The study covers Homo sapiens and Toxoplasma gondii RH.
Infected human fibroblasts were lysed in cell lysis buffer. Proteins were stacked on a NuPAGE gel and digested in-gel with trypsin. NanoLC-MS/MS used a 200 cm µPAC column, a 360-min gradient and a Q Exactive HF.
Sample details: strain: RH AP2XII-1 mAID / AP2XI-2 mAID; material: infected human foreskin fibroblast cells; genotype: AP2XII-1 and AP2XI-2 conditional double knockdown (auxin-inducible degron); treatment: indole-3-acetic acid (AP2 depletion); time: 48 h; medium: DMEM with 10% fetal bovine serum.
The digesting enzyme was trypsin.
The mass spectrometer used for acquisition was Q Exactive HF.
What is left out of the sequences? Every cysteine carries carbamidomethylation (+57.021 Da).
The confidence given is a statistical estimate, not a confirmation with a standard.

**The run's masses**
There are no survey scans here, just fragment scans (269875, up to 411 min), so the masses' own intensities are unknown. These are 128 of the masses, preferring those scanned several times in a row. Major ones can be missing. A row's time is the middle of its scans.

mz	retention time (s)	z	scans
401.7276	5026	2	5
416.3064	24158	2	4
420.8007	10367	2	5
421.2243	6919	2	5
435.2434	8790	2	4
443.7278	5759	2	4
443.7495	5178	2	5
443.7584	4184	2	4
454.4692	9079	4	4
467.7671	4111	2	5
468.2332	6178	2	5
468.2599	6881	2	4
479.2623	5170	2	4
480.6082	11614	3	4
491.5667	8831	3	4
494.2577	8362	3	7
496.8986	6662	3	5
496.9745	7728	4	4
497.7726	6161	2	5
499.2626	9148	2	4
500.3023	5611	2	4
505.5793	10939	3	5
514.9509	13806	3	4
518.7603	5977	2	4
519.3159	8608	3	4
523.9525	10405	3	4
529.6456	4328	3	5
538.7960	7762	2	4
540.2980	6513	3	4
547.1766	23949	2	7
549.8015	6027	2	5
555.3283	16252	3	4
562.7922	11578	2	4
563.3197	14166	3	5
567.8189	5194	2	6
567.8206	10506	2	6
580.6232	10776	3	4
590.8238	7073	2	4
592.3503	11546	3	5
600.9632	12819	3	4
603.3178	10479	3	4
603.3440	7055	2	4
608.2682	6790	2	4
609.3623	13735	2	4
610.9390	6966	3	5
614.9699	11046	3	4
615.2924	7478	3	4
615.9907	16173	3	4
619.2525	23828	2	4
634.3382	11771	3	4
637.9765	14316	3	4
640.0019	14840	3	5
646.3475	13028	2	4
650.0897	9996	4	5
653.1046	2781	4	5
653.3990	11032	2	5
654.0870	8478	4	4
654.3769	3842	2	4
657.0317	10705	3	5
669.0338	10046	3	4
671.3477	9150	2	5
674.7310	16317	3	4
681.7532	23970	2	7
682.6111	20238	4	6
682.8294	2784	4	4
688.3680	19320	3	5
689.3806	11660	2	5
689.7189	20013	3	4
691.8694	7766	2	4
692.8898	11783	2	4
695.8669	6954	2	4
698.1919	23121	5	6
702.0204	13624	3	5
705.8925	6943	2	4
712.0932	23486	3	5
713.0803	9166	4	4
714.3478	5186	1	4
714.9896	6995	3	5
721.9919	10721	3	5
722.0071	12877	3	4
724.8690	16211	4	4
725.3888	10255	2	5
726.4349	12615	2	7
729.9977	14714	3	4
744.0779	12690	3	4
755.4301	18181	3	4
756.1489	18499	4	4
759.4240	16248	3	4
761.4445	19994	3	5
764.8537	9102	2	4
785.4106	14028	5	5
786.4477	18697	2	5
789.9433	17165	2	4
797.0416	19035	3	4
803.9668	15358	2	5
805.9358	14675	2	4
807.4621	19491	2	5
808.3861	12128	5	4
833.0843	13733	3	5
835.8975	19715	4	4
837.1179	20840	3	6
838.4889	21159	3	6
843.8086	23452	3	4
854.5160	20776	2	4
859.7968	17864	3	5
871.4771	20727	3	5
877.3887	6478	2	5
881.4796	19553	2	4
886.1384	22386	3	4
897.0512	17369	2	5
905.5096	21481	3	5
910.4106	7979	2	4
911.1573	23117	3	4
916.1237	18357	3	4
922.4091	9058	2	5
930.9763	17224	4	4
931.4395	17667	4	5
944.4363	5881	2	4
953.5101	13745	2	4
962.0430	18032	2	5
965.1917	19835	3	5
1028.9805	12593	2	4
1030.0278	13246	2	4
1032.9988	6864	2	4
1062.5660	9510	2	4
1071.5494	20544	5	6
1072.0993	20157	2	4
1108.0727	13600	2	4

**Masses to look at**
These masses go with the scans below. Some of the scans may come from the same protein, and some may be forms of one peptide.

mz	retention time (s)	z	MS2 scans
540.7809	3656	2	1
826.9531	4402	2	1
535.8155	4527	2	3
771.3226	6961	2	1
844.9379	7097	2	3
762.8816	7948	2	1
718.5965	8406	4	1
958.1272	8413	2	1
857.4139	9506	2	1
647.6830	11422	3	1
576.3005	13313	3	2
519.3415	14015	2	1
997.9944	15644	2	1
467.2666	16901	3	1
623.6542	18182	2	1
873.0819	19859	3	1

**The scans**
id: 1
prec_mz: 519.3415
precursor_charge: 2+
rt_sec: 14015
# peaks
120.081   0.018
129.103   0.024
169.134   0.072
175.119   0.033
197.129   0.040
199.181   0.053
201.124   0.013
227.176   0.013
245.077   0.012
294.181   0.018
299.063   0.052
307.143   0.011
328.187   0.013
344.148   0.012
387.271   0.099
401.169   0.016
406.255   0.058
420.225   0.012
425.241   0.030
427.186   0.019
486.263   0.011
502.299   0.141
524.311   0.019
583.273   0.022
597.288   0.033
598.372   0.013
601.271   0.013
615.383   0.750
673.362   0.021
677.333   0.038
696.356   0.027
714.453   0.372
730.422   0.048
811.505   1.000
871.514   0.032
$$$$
Candidates: {"LIPVLDVLR": "99%"}
Source protein: Uncharacterized protein (TGVEG_266080, V4ZEB6, Toxoplasma gondii)
Peaks accounted for: 169.134 = int(PV-CO), 175.119 = y1, 197.129 = int(PV), 199.181 = a2, 227.176 = b2, 328.187 = int(VLD), 387.271 = y3, 406.255 = y7 2+, 425.241 = int(PVLD), 502.299 = y4, 524.311 = int(PVLDV), 615.383 = y5, 714.453 = y6, 811.505 = y7

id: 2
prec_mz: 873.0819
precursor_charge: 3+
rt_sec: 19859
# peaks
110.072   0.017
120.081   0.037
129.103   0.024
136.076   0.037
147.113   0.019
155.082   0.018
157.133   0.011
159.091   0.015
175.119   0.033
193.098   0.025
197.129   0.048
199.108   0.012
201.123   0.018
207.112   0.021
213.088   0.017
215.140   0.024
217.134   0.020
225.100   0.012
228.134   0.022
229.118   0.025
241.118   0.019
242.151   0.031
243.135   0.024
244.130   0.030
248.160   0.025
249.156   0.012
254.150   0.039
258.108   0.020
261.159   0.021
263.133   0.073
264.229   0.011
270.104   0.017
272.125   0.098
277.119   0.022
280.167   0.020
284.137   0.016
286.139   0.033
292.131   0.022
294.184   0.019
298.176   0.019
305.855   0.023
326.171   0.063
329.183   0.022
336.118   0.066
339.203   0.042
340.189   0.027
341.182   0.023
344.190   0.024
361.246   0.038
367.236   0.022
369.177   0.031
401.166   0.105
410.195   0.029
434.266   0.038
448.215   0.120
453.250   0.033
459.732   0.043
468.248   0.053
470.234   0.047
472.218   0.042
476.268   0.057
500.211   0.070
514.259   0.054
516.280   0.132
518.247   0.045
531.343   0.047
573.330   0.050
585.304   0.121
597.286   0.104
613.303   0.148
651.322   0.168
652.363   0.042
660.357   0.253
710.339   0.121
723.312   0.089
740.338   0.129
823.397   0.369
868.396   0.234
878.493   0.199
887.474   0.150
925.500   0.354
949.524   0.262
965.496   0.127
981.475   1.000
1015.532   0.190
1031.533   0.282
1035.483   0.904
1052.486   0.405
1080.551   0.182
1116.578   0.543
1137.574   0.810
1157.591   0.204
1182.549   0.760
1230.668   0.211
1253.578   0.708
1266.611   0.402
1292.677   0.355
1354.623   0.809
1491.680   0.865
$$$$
Candidates: {"DGVELPWSELHTAFPDIFDSEGR": "99%"}
Source protein: RNA recognition motif 2 domain-containing protein (BN1205_098960, A0A125YGV3, Toxoplasma gondii)
Peaks accounted for: 110.072 = immonium H, 120.081 = immonium F, 159.091 = immonium W, 175.119 = y1, 244.130 = a3, 272.125 = b3, 286.139 = int(GVE), 326.171 = int(PDI), 340.189 = int(ELP), 401.166 = b4, 448.215 = y4, 500.211 = int(PWSE), 514.259 = b5, 518.247 = y9 2+, 613.303 = int(PWSEL), 823.397 = y7, 1035.483 = y9, 1052.486 = y18 2+, 1182.549 = y10, 1253.578 = y11, 1354.623 = y12, 1491.680 = y13

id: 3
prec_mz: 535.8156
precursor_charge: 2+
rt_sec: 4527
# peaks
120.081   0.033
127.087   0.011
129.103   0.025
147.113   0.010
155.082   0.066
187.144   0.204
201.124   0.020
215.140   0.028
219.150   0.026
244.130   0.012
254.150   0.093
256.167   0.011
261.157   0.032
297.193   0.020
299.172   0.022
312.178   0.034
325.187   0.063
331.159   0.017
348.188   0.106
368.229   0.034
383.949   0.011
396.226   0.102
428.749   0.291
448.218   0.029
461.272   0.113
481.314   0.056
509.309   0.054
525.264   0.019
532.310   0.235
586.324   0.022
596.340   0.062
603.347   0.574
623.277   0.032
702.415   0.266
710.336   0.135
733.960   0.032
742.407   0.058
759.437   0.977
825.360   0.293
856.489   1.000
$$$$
Candidates: {"TLPGVAALSNK": "99%"}
Source protein: Phosphoglycerate kinase (BN1205_009660, B9QI15, Toxoplasma gondii)
Peaks accounted for: 127.087 = int(PG-CO), 129.103 = y1-H2O, 147.113 = y1, 155.082 = int(PG), 187.144 = a2, 201.124 = int(LS), 215.140 = b2, 244.130 = y2-NH3, 254.150 = int(PGV), 256.167 = int(AAL), 261.157 = y2, 299.172 = int(GVAA), 325.187 = int(PGVA), 331.159 = y3-NH3, 348.188 = y3, 396.226 = int(PGVAA), 428.749 = y9 2+, 461.272 = y4, 509.309 = int(PGVAAL), 532.310 = y5, 586.324 = y6-NH3, 603.347 = y6, 702.415 = y7, 742.407 = y8-NH3, 759.437 = y8, 856.489 = y9

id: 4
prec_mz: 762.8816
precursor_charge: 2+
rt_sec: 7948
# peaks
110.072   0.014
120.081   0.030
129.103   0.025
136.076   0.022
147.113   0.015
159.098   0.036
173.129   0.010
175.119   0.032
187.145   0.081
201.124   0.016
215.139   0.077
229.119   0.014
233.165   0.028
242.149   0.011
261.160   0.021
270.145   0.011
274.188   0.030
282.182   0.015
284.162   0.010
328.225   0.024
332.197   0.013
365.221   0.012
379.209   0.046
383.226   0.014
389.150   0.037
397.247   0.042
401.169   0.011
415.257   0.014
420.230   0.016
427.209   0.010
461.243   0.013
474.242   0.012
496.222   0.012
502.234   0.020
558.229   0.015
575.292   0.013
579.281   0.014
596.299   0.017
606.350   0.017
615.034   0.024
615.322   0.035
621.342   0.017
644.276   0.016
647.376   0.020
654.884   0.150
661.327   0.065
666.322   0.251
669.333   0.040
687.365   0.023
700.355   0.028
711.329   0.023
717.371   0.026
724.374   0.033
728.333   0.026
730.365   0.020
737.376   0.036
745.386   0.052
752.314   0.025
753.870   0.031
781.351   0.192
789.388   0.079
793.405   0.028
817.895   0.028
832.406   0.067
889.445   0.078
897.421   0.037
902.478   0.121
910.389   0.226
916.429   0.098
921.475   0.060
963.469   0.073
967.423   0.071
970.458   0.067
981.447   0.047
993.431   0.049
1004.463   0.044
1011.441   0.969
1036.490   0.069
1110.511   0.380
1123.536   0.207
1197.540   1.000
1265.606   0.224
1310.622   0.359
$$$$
Candidates: {"TLLSVTEDSAEGFR": "99%"}
Source protein: RNA recognition motif 2 domain-containing protein (BN1205_098960, A0A125YGV3, Toxoplasma gondii)
Peaks accounted for: 120.081 = immonium F, 173.129 = int(LS-CO), 175.119 = y1, 187.145 = a2, 201.124 = int(LS), 215.139 = b2, 328.225 = b3, 379.209 = y3, 397.247 = b4-H2O, 415.257 = b4, 579.281 = y5, 666.322 = y6, 753.870 = precursor-H2O 2+, 781.351 = y7, 910.389 = y8, 993.431 = y9-H2O, 1011.441 = y9, 1110.511 = y10, 1197.540 = y11, 1310.622 = y12

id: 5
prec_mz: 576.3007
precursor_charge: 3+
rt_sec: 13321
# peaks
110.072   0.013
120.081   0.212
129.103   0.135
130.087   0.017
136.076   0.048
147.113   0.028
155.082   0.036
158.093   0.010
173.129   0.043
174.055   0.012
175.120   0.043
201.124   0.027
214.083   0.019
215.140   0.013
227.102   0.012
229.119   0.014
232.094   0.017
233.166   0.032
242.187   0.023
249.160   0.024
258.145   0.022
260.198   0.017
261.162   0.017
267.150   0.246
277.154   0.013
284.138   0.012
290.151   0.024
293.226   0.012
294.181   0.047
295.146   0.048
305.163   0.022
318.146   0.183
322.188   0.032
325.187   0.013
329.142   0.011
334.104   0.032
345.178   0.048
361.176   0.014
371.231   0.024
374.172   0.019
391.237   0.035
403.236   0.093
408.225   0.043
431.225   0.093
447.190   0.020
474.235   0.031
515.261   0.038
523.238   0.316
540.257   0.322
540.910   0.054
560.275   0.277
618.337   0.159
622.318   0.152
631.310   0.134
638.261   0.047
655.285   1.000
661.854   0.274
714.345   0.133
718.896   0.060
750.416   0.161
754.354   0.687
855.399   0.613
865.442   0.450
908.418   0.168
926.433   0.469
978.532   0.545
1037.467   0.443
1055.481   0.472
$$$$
Candidates: {"LKPGYLEATVDW[+31.9898]FR": "90%"}
Source protein: Inorganic pyrophosphatase (PPA1, Q15181, Homo sapiens)
Peaks accounted for: 120.081 = immonium F, 136.076 = immonium Y, 155.082 = int(PG), 158.093 = y1-NH3, 173.129 = int(TV-CO), 175.120 = y1, 201.124 = int(TV), 242.187 = b2, 249.160 = int(YL-CO), 277.154 = int(YL), 305.163 = y2-NH3, 318.146 = int(PGY), 322.188 = y2, 334.104 = int(DW[+31.9898]), 540.257 = y3, 560.275 = int(PGYLE), 631.310 = int(PGYLEA), 638.261 = y4-NH3, 655.285 = y4, 754.354 = y5, 855.399 = y6, 926.433 = y7, 1037.467 = y8-H2O, 1055.481 = y8

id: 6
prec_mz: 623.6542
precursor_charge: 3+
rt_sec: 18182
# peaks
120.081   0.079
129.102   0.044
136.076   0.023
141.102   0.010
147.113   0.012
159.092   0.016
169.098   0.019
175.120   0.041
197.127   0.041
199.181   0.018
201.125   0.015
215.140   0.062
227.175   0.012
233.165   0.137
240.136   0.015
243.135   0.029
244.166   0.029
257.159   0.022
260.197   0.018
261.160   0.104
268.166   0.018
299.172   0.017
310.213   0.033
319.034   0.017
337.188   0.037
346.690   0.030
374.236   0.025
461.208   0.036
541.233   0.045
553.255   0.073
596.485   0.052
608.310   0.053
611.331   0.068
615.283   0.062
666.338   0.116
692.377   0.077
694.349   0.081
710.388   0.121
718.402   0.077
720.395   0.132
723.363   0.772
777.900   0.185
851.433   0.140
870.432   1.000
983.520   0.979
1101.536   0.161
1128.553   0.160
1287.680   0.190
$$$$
Candidates: no reliable match

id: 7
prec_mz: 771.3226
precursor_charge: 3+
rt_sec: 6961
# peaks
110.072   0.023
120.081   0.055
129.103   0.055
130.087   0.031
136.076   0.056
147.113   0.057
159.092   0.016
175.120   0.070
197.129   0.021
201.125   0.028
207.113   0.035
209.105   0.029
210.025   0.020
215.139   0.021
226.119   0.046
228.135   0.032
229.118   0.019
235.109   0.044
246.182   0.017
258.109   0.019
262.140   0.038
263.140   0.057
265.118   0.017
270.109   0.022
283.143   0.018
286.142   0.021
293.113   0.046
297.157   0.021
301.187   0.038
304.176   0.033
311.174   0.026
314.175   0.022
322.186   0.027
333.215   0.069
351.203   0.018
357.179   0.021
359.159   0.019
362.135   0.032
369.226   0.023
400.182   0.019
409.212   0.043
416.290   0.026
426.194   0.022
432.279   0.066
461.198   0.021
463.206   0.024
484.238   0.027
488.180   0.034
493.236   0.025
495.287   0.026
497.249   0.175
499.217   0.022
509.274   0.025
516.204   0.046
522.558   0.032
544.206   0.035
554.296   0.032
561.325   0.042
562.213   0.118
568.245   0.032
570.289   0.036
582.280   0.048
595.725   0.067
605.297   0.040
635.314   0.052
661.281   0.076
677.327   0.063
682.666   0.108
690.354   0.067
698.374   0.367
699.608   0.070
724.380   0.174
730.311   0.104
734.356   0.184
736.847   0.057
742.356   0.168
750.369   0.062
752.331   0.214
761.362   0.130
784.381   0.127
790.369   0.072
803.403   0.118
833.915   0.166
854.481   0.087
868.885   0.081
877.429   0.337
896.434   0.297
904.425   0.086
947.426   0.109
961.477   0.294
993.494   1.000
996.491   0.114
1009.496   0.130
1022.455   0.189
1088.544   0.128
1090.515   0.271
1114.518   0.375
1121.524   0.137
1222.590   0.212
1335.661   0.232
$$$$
Candidates: no peptide assigned

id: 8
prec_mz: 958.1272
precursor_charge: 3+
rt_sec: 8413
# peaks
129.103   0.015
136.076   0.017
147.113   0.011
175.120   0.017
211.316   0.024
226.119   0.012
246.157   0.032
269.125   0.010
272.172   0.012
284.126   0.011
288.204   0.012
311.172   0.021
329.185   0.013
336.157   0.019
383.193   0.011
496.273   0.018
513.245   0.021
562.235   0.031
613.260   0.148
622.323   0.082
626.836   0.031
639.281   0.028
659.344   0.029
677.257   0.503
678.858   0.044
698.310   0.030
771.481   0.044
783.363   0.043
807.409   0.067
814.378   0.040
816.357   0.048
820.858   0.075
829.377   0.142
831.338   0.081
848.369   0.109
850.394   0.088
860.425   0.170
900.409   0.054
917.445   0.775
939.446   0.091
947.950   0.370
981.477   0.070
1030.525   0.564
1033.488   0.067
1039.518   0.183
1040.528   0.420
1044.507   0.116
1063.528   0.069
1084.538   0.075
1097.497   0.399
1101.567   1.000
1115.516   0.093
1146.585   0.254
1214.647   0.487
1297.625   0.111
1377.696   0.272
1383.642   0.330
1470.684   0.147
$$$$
Candidates: {"M[+15.9949]REEDPGKEYATAYIALGSNLQGDAR picked at isotope +1": "90%"}
Source protein: Dihydropteroate synthase (TGRH88_070590, O44030, Toxoplasma gondii)
Peaks accounted for: 136.076 = immonium Y, 175.120 = y1, 246.157 = y2, 329.185 = int(ALGS), 336.157 = int(YAT), 562.235 = b4, 613.260 = b5-CH4SO, 659.344 = y6, 677.257 = b5, 820.858 = b14-NH3 2+, 829.377 = b14 2+, 831.338 = b7, 860.425 = y8, 900.409 = y9-NH3, 917.445 = y9, 947.950 = y18-H2O 2+, 1030.525 = y10, 1040.528 = y20-H2O 2+, 1084.538 = y11-NH3, 1101.567 = y11, 1146.585 = y22-H2O 2+, 1214.647 = y12, 1377.696 = y13

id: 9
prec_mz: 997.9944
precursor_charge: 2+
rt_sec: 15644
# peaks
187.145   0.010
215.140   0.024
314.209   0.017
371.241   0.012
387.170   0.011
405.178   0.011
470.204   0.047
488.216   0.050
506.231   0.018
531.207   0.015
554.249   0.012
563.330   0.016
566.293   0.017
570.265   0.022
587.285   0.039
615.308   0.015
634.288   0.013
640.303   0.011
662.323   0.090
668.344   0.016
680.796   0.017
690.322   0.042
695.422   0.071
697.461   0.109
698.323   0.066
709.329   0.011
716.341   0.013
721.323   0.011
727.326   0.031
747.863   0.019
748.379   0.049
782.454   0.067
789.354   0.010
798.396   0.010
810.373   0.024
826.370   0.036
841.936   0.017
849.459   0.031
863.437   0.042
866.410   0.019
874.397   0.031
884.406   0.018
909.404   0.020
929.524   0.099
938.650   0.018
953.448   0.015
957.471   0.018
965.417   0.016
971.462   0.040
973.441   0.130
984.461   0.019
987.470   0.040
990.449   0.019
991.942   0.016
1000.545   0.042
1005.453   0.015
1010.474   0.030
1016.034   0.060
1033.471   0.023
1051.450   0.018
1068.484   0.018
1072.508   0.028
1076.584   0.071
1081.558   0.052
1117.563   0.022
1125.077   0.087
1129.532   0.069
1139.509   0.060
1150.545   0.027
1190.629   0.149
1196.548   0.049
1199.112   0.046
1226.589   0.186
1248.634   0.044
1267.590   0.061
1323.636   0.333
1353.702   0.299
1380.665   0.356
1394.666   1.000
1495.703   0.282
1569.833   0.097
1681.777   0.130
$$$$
Candidates: {"TLVWN[+0.9840]GPPGVFEMSNFAK": "99%"}
Source protein: Phosphoglycerate kinase (BN1205_009660, B9QI15, Toxoplasma gondii)
Peaks accounted for: 187.145 = a2, 215.140 = b2, 314.209 = b3, 566.293 = y5, 615.308 = b5, 662.323 = y12 2+, 826.370 = y7, 973.441 = y8, 1072.508 = y9, 1129.532 = y10, 1226.589 = y11, 1323.636 = y12, 1380.665 = y13, 1495.703 = y14, 1681.777 = y15

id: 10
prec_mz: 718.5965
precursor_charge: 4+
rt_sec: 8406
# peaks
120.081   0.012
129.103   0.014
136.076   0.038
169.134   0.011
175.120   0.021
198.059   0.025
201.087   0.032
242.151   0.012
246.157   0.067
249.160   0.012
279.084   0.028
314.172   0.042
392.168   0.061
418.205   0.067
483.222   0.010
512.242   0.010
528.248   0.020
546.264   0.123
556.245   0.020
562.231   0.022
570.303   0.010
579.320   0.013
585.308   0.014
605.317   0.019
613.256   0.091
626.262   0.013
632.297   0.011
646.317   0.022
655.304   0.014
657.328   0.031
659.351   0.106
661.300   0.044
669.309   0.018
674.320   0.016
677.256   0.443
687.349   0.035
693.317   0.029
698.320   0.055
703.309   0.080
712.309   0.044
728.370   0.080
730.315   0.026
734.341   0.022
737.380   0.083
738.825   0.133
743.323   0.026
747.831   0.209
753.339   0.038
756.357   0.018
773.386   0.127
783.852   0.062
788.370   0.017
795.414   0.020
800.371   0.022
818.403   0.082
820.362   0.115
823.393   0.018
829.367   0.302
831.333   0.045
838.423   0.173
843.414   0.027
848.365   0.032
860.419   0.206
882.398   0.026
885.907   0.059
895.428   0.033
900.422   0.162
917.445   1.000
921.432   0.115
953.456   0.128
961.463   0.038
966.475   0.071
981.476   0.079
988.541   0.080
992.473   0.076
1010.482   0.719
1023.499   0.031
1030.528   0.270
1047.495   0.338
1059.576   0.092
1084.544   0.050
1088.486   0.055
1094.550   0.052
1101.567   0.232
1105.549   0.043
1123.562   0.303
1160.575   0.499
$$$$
Candidates: {"M[+15.9949]REEDPGKEYATAYIALGSNLQGDAR": "99%"}
Source protein: Dihydropteroate synthase (TGRH88_070590, O44030, Toxoplasma gondii)
Peaks accounted for: 136.076 = immonium Y, 175.120 = y1, 242.151 = int(LQ), 246.157 = y2, 418.205 = y4, 528.248 = y5-H2O, 546.264 = y5, 562.231 = b4, 613.256 = b5-CH4SO, 646.317 = int(PGKEYA), 659.351 = y6, 677.256 = b5, 703.309 = b12-H2O 2+, 712.309 = b12 2+, 738.825 = b13-H2O 2+, 747.831 = b13 2+, 773.386 = y7, 820.362 = b14-H2O 2+, 829.367 = b14 2+, 831.333 = b7, 860.419 = y8, 885.907 = b15 2+, 895.428 = b8-CH4SO, 900.422 = y9-NH3, 917.445 = y9, 921.432 = b16 2+, 1030.528 = y10, 1084.544 = y11-NH3, 1101.567 = y11
Looks chimeric with: EALLGDTGTGDFLK [z=2] - 201.087 = b2, 314.172 = b3, 737.380 = y7, 953.456 = y9, 1010.482 = y10, 1123.562 = y11

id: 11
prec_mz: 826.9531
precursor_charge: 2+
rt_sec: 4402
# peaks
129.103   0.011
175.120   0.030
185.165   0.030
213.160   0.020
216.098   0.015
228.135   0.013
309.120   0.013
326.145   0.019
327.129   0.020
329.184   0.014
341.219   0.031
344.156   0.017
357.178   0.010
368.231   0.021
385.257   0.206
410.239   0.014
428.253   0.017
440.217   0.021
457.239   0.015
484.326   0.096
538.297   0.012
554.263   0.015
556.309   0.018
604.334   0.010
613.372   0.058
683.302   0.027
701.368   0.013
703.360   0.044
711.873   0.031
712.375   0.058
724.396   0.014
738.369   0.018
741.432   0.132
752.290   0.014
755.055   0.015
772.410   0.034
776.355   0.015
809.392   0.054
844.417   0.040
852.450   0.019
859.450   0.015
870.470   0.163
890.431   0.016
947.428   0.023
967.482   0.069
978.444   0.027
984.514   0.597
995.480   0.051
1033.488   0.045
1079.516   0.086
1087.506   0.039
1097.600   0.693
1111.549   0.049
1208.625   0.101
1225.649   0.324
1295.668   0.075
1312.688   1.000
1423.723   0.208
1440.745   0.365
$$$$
Candidates: {"LVQSQLNEQEVPLR": "99%"}
Source protein: Uncharacterized protein (TGVEG_266080, V4ZEB6, Toxoplasma gondii)
Peaks accounted for: 175.120 = y1, 185.165 = a2, 213.160 = b2, 216.098 = int(QS), 228.135 = int(VQ), 326.145 = int(QSQ-H2O), 329.184 = int(SQL), 341.219 = b3, 344.156 = int(QSQ), 357.178 = int(LNE), 368.231 = y3-NH3, 385.257 = y3, 410.239 = b4-H2O, 428.253 = b4, 457.239 = int(QSQL), 484.326 = y4, 538.297 = b5-H2O, 556.309 = b5, 613.372 = y5, 711.873 = y12-H2O 2+, 724.396 = y6-NH3, 741.432 = y6, 870.470 = y7, 967.482 = y8-NH3, 984.514 = y8, 1097.600 = y9, 1208.625 = y10-NH3, 1225.649 = y10, 1295.668 = y11-NH3, 1312.688 = y11, 1423.723 = y12-NH3, 1440.745 = y12

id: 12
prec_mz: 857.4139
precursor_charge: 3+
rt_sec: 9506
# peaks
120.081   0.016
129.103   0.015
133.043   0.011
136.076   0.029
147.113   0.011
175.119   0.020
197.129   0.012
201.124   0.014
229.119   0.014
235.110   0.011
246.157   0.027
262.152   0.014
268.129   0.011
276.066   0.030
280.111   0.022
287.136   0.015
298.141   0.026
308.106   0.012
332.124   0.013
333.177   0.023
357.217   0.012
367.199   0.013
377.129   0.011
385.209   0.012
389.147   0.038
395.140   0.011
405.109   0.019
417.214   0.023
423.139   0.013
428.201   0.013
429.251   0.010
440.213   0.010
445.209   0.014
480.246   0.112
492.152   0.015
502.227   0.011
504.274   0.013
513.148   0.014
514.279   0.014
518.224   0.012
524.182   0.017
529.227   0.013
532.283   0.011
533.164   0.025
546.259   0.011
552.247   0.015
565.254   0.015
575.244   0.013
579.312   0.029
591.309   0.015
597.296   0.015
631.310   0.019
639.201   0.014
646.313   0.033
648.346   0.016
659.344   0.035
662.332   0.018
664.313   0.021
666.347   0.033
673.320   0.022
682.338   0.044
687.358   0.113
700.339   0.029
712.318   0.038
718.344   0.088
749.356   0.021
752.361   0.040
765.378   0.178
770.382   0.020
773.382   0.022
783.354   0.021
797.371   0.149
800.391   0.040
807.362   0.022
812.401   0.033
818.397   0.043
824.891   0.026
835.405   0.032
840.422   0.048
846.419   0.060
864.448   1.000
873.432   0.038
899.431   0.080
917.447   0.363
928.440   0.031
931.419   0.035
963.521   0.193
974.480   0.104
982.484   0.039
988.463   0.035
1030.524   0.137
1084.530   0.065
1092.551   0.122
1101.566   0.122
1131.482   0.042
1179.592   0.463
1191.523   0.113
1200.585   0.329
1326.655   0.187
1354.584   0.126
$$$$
Candidates: {"EEDPGKEYATAYIALGSNLQGDAR picked at isotope +2": "90%"}
Source protein: Dihydropteroate synthase (TGRH88_070590, O44030, Toxoplasma gondii)
Peaks accounted for: 136.076 = immonium Y, 175.119 = y1, 246.157 = y2, 529.227 = y5-NH3, 546.259 = y5, 659.344 = y6, 773.382 = y7, 899.431 = y9-H2O, 917.447 = y9, 1030.524 = y10, 1084.530 = y11-NH3, 1101.566 = y11, 1191.523 = b11, 1354.584 = b12

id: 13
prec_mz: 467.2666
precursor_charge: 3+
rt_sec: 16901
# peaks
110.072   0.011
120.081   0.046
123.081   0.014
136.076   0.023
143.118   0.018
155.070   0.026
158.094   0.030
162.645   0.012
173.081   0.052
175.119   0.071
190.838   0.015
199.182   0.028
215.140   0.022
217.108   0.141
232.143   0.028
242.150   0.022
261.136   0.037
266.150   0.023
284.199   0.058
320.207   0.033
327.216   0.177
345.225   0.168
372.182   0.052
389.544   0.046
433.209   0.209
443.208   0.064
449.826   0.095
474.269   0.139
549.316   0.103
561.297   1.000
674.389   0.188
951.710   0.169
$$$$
Candidates: {"LGIIEEAISELGR": "99%"}
Source protein: Dihydropteroate synthase (TGRH88_070590, O44030, Toxoplasma gondii)
Peaks accounted for: 143.118 = a2, 158.094 = y1-NH3, 175.119 = y1, 232.143 = y2, 284.199 = b3, 327.216 = y3-H2O, 345.225 = y3, 474.269 = y4, 561.297 = y5, 674.389 = y6

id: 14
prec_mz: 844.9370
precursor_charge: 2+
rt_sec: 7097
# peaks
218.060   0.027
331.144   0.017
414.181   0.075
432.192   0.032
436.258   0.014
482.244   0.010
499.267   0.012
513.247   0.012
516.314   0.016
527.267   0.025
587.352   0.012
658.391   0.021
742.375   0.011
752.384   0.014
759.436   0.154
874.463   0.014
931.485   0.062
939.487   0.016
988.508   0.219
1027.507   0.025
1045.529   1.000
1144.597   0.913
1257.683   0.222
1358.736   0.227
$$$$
Candidates: {"GCITIVGGGDTAALVER": "99%"}
Source protein: Phosphoglycerate kinase (BN1205_009660, B9QI15, Toxoplasma gondii)
Peaks accounted for: 218.060 = b2, 331.144 = b3, 414.181 = b4-H2O, 432.192 = b4, 516.314 = y4, 527.267 = b5-H2O, 587.352 = y5, 658.391 = y6, 759.436 = y7, 874.463 = y8, 931.485 = y9, 988.508 = y10, 1045.529 = y11, 1144.597 = y12, 1257.683 = y13, 1358.736 = y14

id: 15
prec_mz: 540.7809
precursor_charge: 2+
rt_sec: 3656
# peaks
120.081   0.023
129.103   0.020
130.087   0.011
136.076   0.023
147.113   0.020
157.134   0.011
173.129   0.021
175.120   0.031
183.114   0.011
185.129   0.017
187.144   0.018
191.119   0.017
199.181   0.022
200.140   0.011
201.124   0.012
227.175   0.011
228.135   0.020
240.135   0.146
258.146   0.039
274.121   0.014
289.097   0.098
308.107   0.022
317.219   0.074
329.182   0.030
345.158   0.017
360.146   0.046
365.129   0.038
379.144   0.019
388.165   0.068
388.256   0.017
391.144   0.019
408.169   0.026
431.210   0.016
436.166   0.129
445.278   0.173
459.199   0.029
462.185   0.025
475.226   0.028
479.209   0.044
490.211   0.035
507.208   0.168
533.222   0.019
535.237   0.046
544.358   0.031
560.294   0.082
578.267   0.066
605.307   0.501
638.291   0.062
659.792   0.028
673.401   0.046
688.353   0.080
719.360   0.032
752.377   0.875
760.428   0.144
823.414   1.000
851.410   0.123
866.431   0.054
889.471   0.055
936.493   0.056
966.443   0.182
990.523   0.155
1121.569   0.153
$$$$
Candidates: {"GSIAFCGAVAK": "99%"}
Source protein: Phosphoglycerate kinase (BN1205_009660, B9QI15, Toxoplasma gondii)
Peaks accounted for: 120.081 = immonium F, 129.103 = y1-H2O, 130.087 = y1-NH3, 147.113 = y1, 157.134 = int(IA-CO), 185.129 = int(IA), 200.140 = y2-H2O, 201.124 = y2-NH3, 228.135 = int(GAV), 240.135 = b3-H2O, 258.146 = b3, 289.097 = int(CGA), 308.107 = int(FC), 317.219 = y3, 329.182 = b4, 365.129 = int(FCG), 379.144 = int(AFC), 388.165 = int(CGAV), 388.256 = y4, 436.166 = int(AFCG), 445.278 = y5, 605.307 = y6, 752.377 = y7, 823.414 = y8, 936.493 = y9
Looks chimeric with: LLM[+15.9949]QMTESELQKR [z=3] - 175.120 = y1, 227.175 = b2, 544.358 = y4, 673.401 = y5, 760.428 = y6, 889.471 = y7, 990.523 = y8, 1121.569 = y9

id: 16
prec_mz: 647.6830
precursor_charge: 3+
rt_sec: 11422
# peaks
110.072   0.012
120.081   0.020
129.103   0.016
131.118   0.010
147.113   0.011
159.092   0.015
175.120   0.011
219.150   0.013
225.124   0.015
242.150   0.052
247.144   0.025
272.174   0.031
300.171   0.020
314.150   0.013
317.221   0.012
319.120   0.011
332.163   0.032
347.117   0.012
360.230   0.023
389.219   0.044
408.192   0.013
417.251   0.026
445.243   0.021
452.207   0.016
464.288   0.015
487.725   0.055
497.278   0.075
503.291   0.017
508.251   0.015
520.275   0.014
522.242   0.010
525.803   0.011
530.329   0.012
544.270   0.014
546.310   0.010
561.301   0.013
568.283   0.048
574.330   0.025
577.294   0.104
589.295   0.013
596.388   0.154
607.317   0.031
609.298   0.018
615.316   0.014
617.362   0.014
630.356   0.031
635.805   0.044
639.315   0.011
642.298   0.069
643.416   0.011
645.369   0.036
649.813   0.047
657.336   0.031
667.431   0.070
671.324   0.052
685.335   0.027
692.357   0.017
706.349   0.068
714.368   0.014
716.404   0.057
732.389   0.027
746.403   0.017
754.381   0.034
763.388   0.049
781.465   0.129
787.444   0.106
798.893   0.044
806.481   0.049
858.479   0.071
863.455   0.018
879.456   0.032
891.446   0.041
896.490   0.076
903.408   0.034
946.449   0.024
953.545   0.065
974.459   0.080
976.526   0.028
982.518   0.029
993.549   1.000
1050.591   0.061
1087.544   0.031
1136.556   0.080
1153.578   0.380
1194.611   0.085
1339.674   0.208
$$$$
Candidates: {"GVVHDVFHPFYLNAVVK": "90%"}
Source protein: Dihydropteroate synthase (TGRH88_070590, O44030, Toxoplasma gondii)
Peaks accounted for: 110.072 = immonium H, 120.081 = immonium F, 129.103 = a2, 147.113 = y1, 508.251 = b5, 525.803 = y9 2+, 530.329 = y5, 568.283 = b10 2+, 607.317 = b6, 643.416 = y6, 649.813 = b11 2+, 706.349 = b12 2+, 754.381 = b7, 763.388 = b13 2+, 798.893 = b14 2+, 806.481 = y7, 863.455 = a8, 891.446 = b8, 953.545 = y8, 1050.591 = y9
Looks chimeric with: IQFVLWCPDNAPVKPR [z=3] - 175.120 = y1, 242.150 = b2, 272.174 = y2, 389.219 = b3, 596.388 = y5, 781.465 = y7, 787.444 = b6, 896.490 = y8, 993.549 = y9, 1153.578 = y10

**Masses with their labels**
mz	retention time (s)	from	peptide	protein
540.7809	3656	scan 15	GSIAFCGAVAK	Phosphoglycerate kinase (B9QI15)
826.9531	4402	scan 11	LVQSQLNEQEVPLR	Uncharacterized protein (V4ZEB6)
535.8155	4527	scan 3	TLPGVAALSNK	Phosphoglycerate kinase (B9QI15)
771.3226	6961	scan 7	no label	-
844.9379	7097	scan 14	GCITIVGGGDTAALVER	Phosphoglycerate kinase (B9QI15)
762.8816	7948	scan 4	TLLSVTEDSAEGFR	RNA recognition motif 2 domain-containing protein (A0A125YGV3)
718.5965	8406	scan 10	M[+15.9949]REEDPGKEYATAYIALGSNLQGDAR	Dihydropteroate synthase (O44030)
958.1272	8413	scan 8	M[+15.9949]REEDPGKEYATAYIALGSNLQGDAR picked at isotope +1	Dihydropteroate synthase (O44030)
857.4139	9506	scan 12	EEDPGKEYATAYIALGSNLQGDAR picked at isotope +2	Dihydropteroate synthase (O44030)
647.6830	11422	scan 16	GVVHDVFHPFYLNAVVK	Dihydropteroate synthase (O44030)
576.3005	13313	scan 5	LKPGYLEATVDW[+31.9898]FR	PPA1
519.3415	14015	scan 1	LIPVLDVLR	Uncharacterized protein (V4ZEB6)
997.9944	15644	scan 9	TLVWN[+0.9840]GPPGVFEMSNFAK	Phosphoglycerate kinase (B9QI15)
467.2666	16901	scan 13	LGIIEEAISELGR	Dihydropteroate synthase (O44030)
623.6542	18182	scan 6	no label	-
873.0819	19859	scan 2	DGVELPWSELHTAFPDIFDSEGR	RNA recognition motif 2 domain-containing protein (A0A125YGV3)

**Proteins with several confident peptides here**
- Scans 1 and 11: 2 peptides of Uncharacterized protein (TGVEG_266080, V4ZEB6, Toxoplasma gondii). These scans cover residues 542-555 and 622-630 of its 728 residues.
- Scans 2 and 4: 2 peptides of RNA recognition motif 2 domain-containing protein (BN1205_098960, A0A125YGV3, Toxoplasma gondii). These scans cover residues 375-388 and 799-821 of its 903 residues.
- Scans 3, 9, 14 and 15: 4 peptides of Phosphoglycerate kinase (BN1205_009660, B9QI15, Toxoplasma gondii). These scans cover residues 334-362, 367-383 and 408-418 of its 418 residues.
- Scans 8, 10, 12, 13 and 16: 4 peptides of Dihydropteroate synthase (TGRH88_070590, O44030, Toxoplasma gondii). These scans cover residues 85-123 and 147-163 of its 748 residues.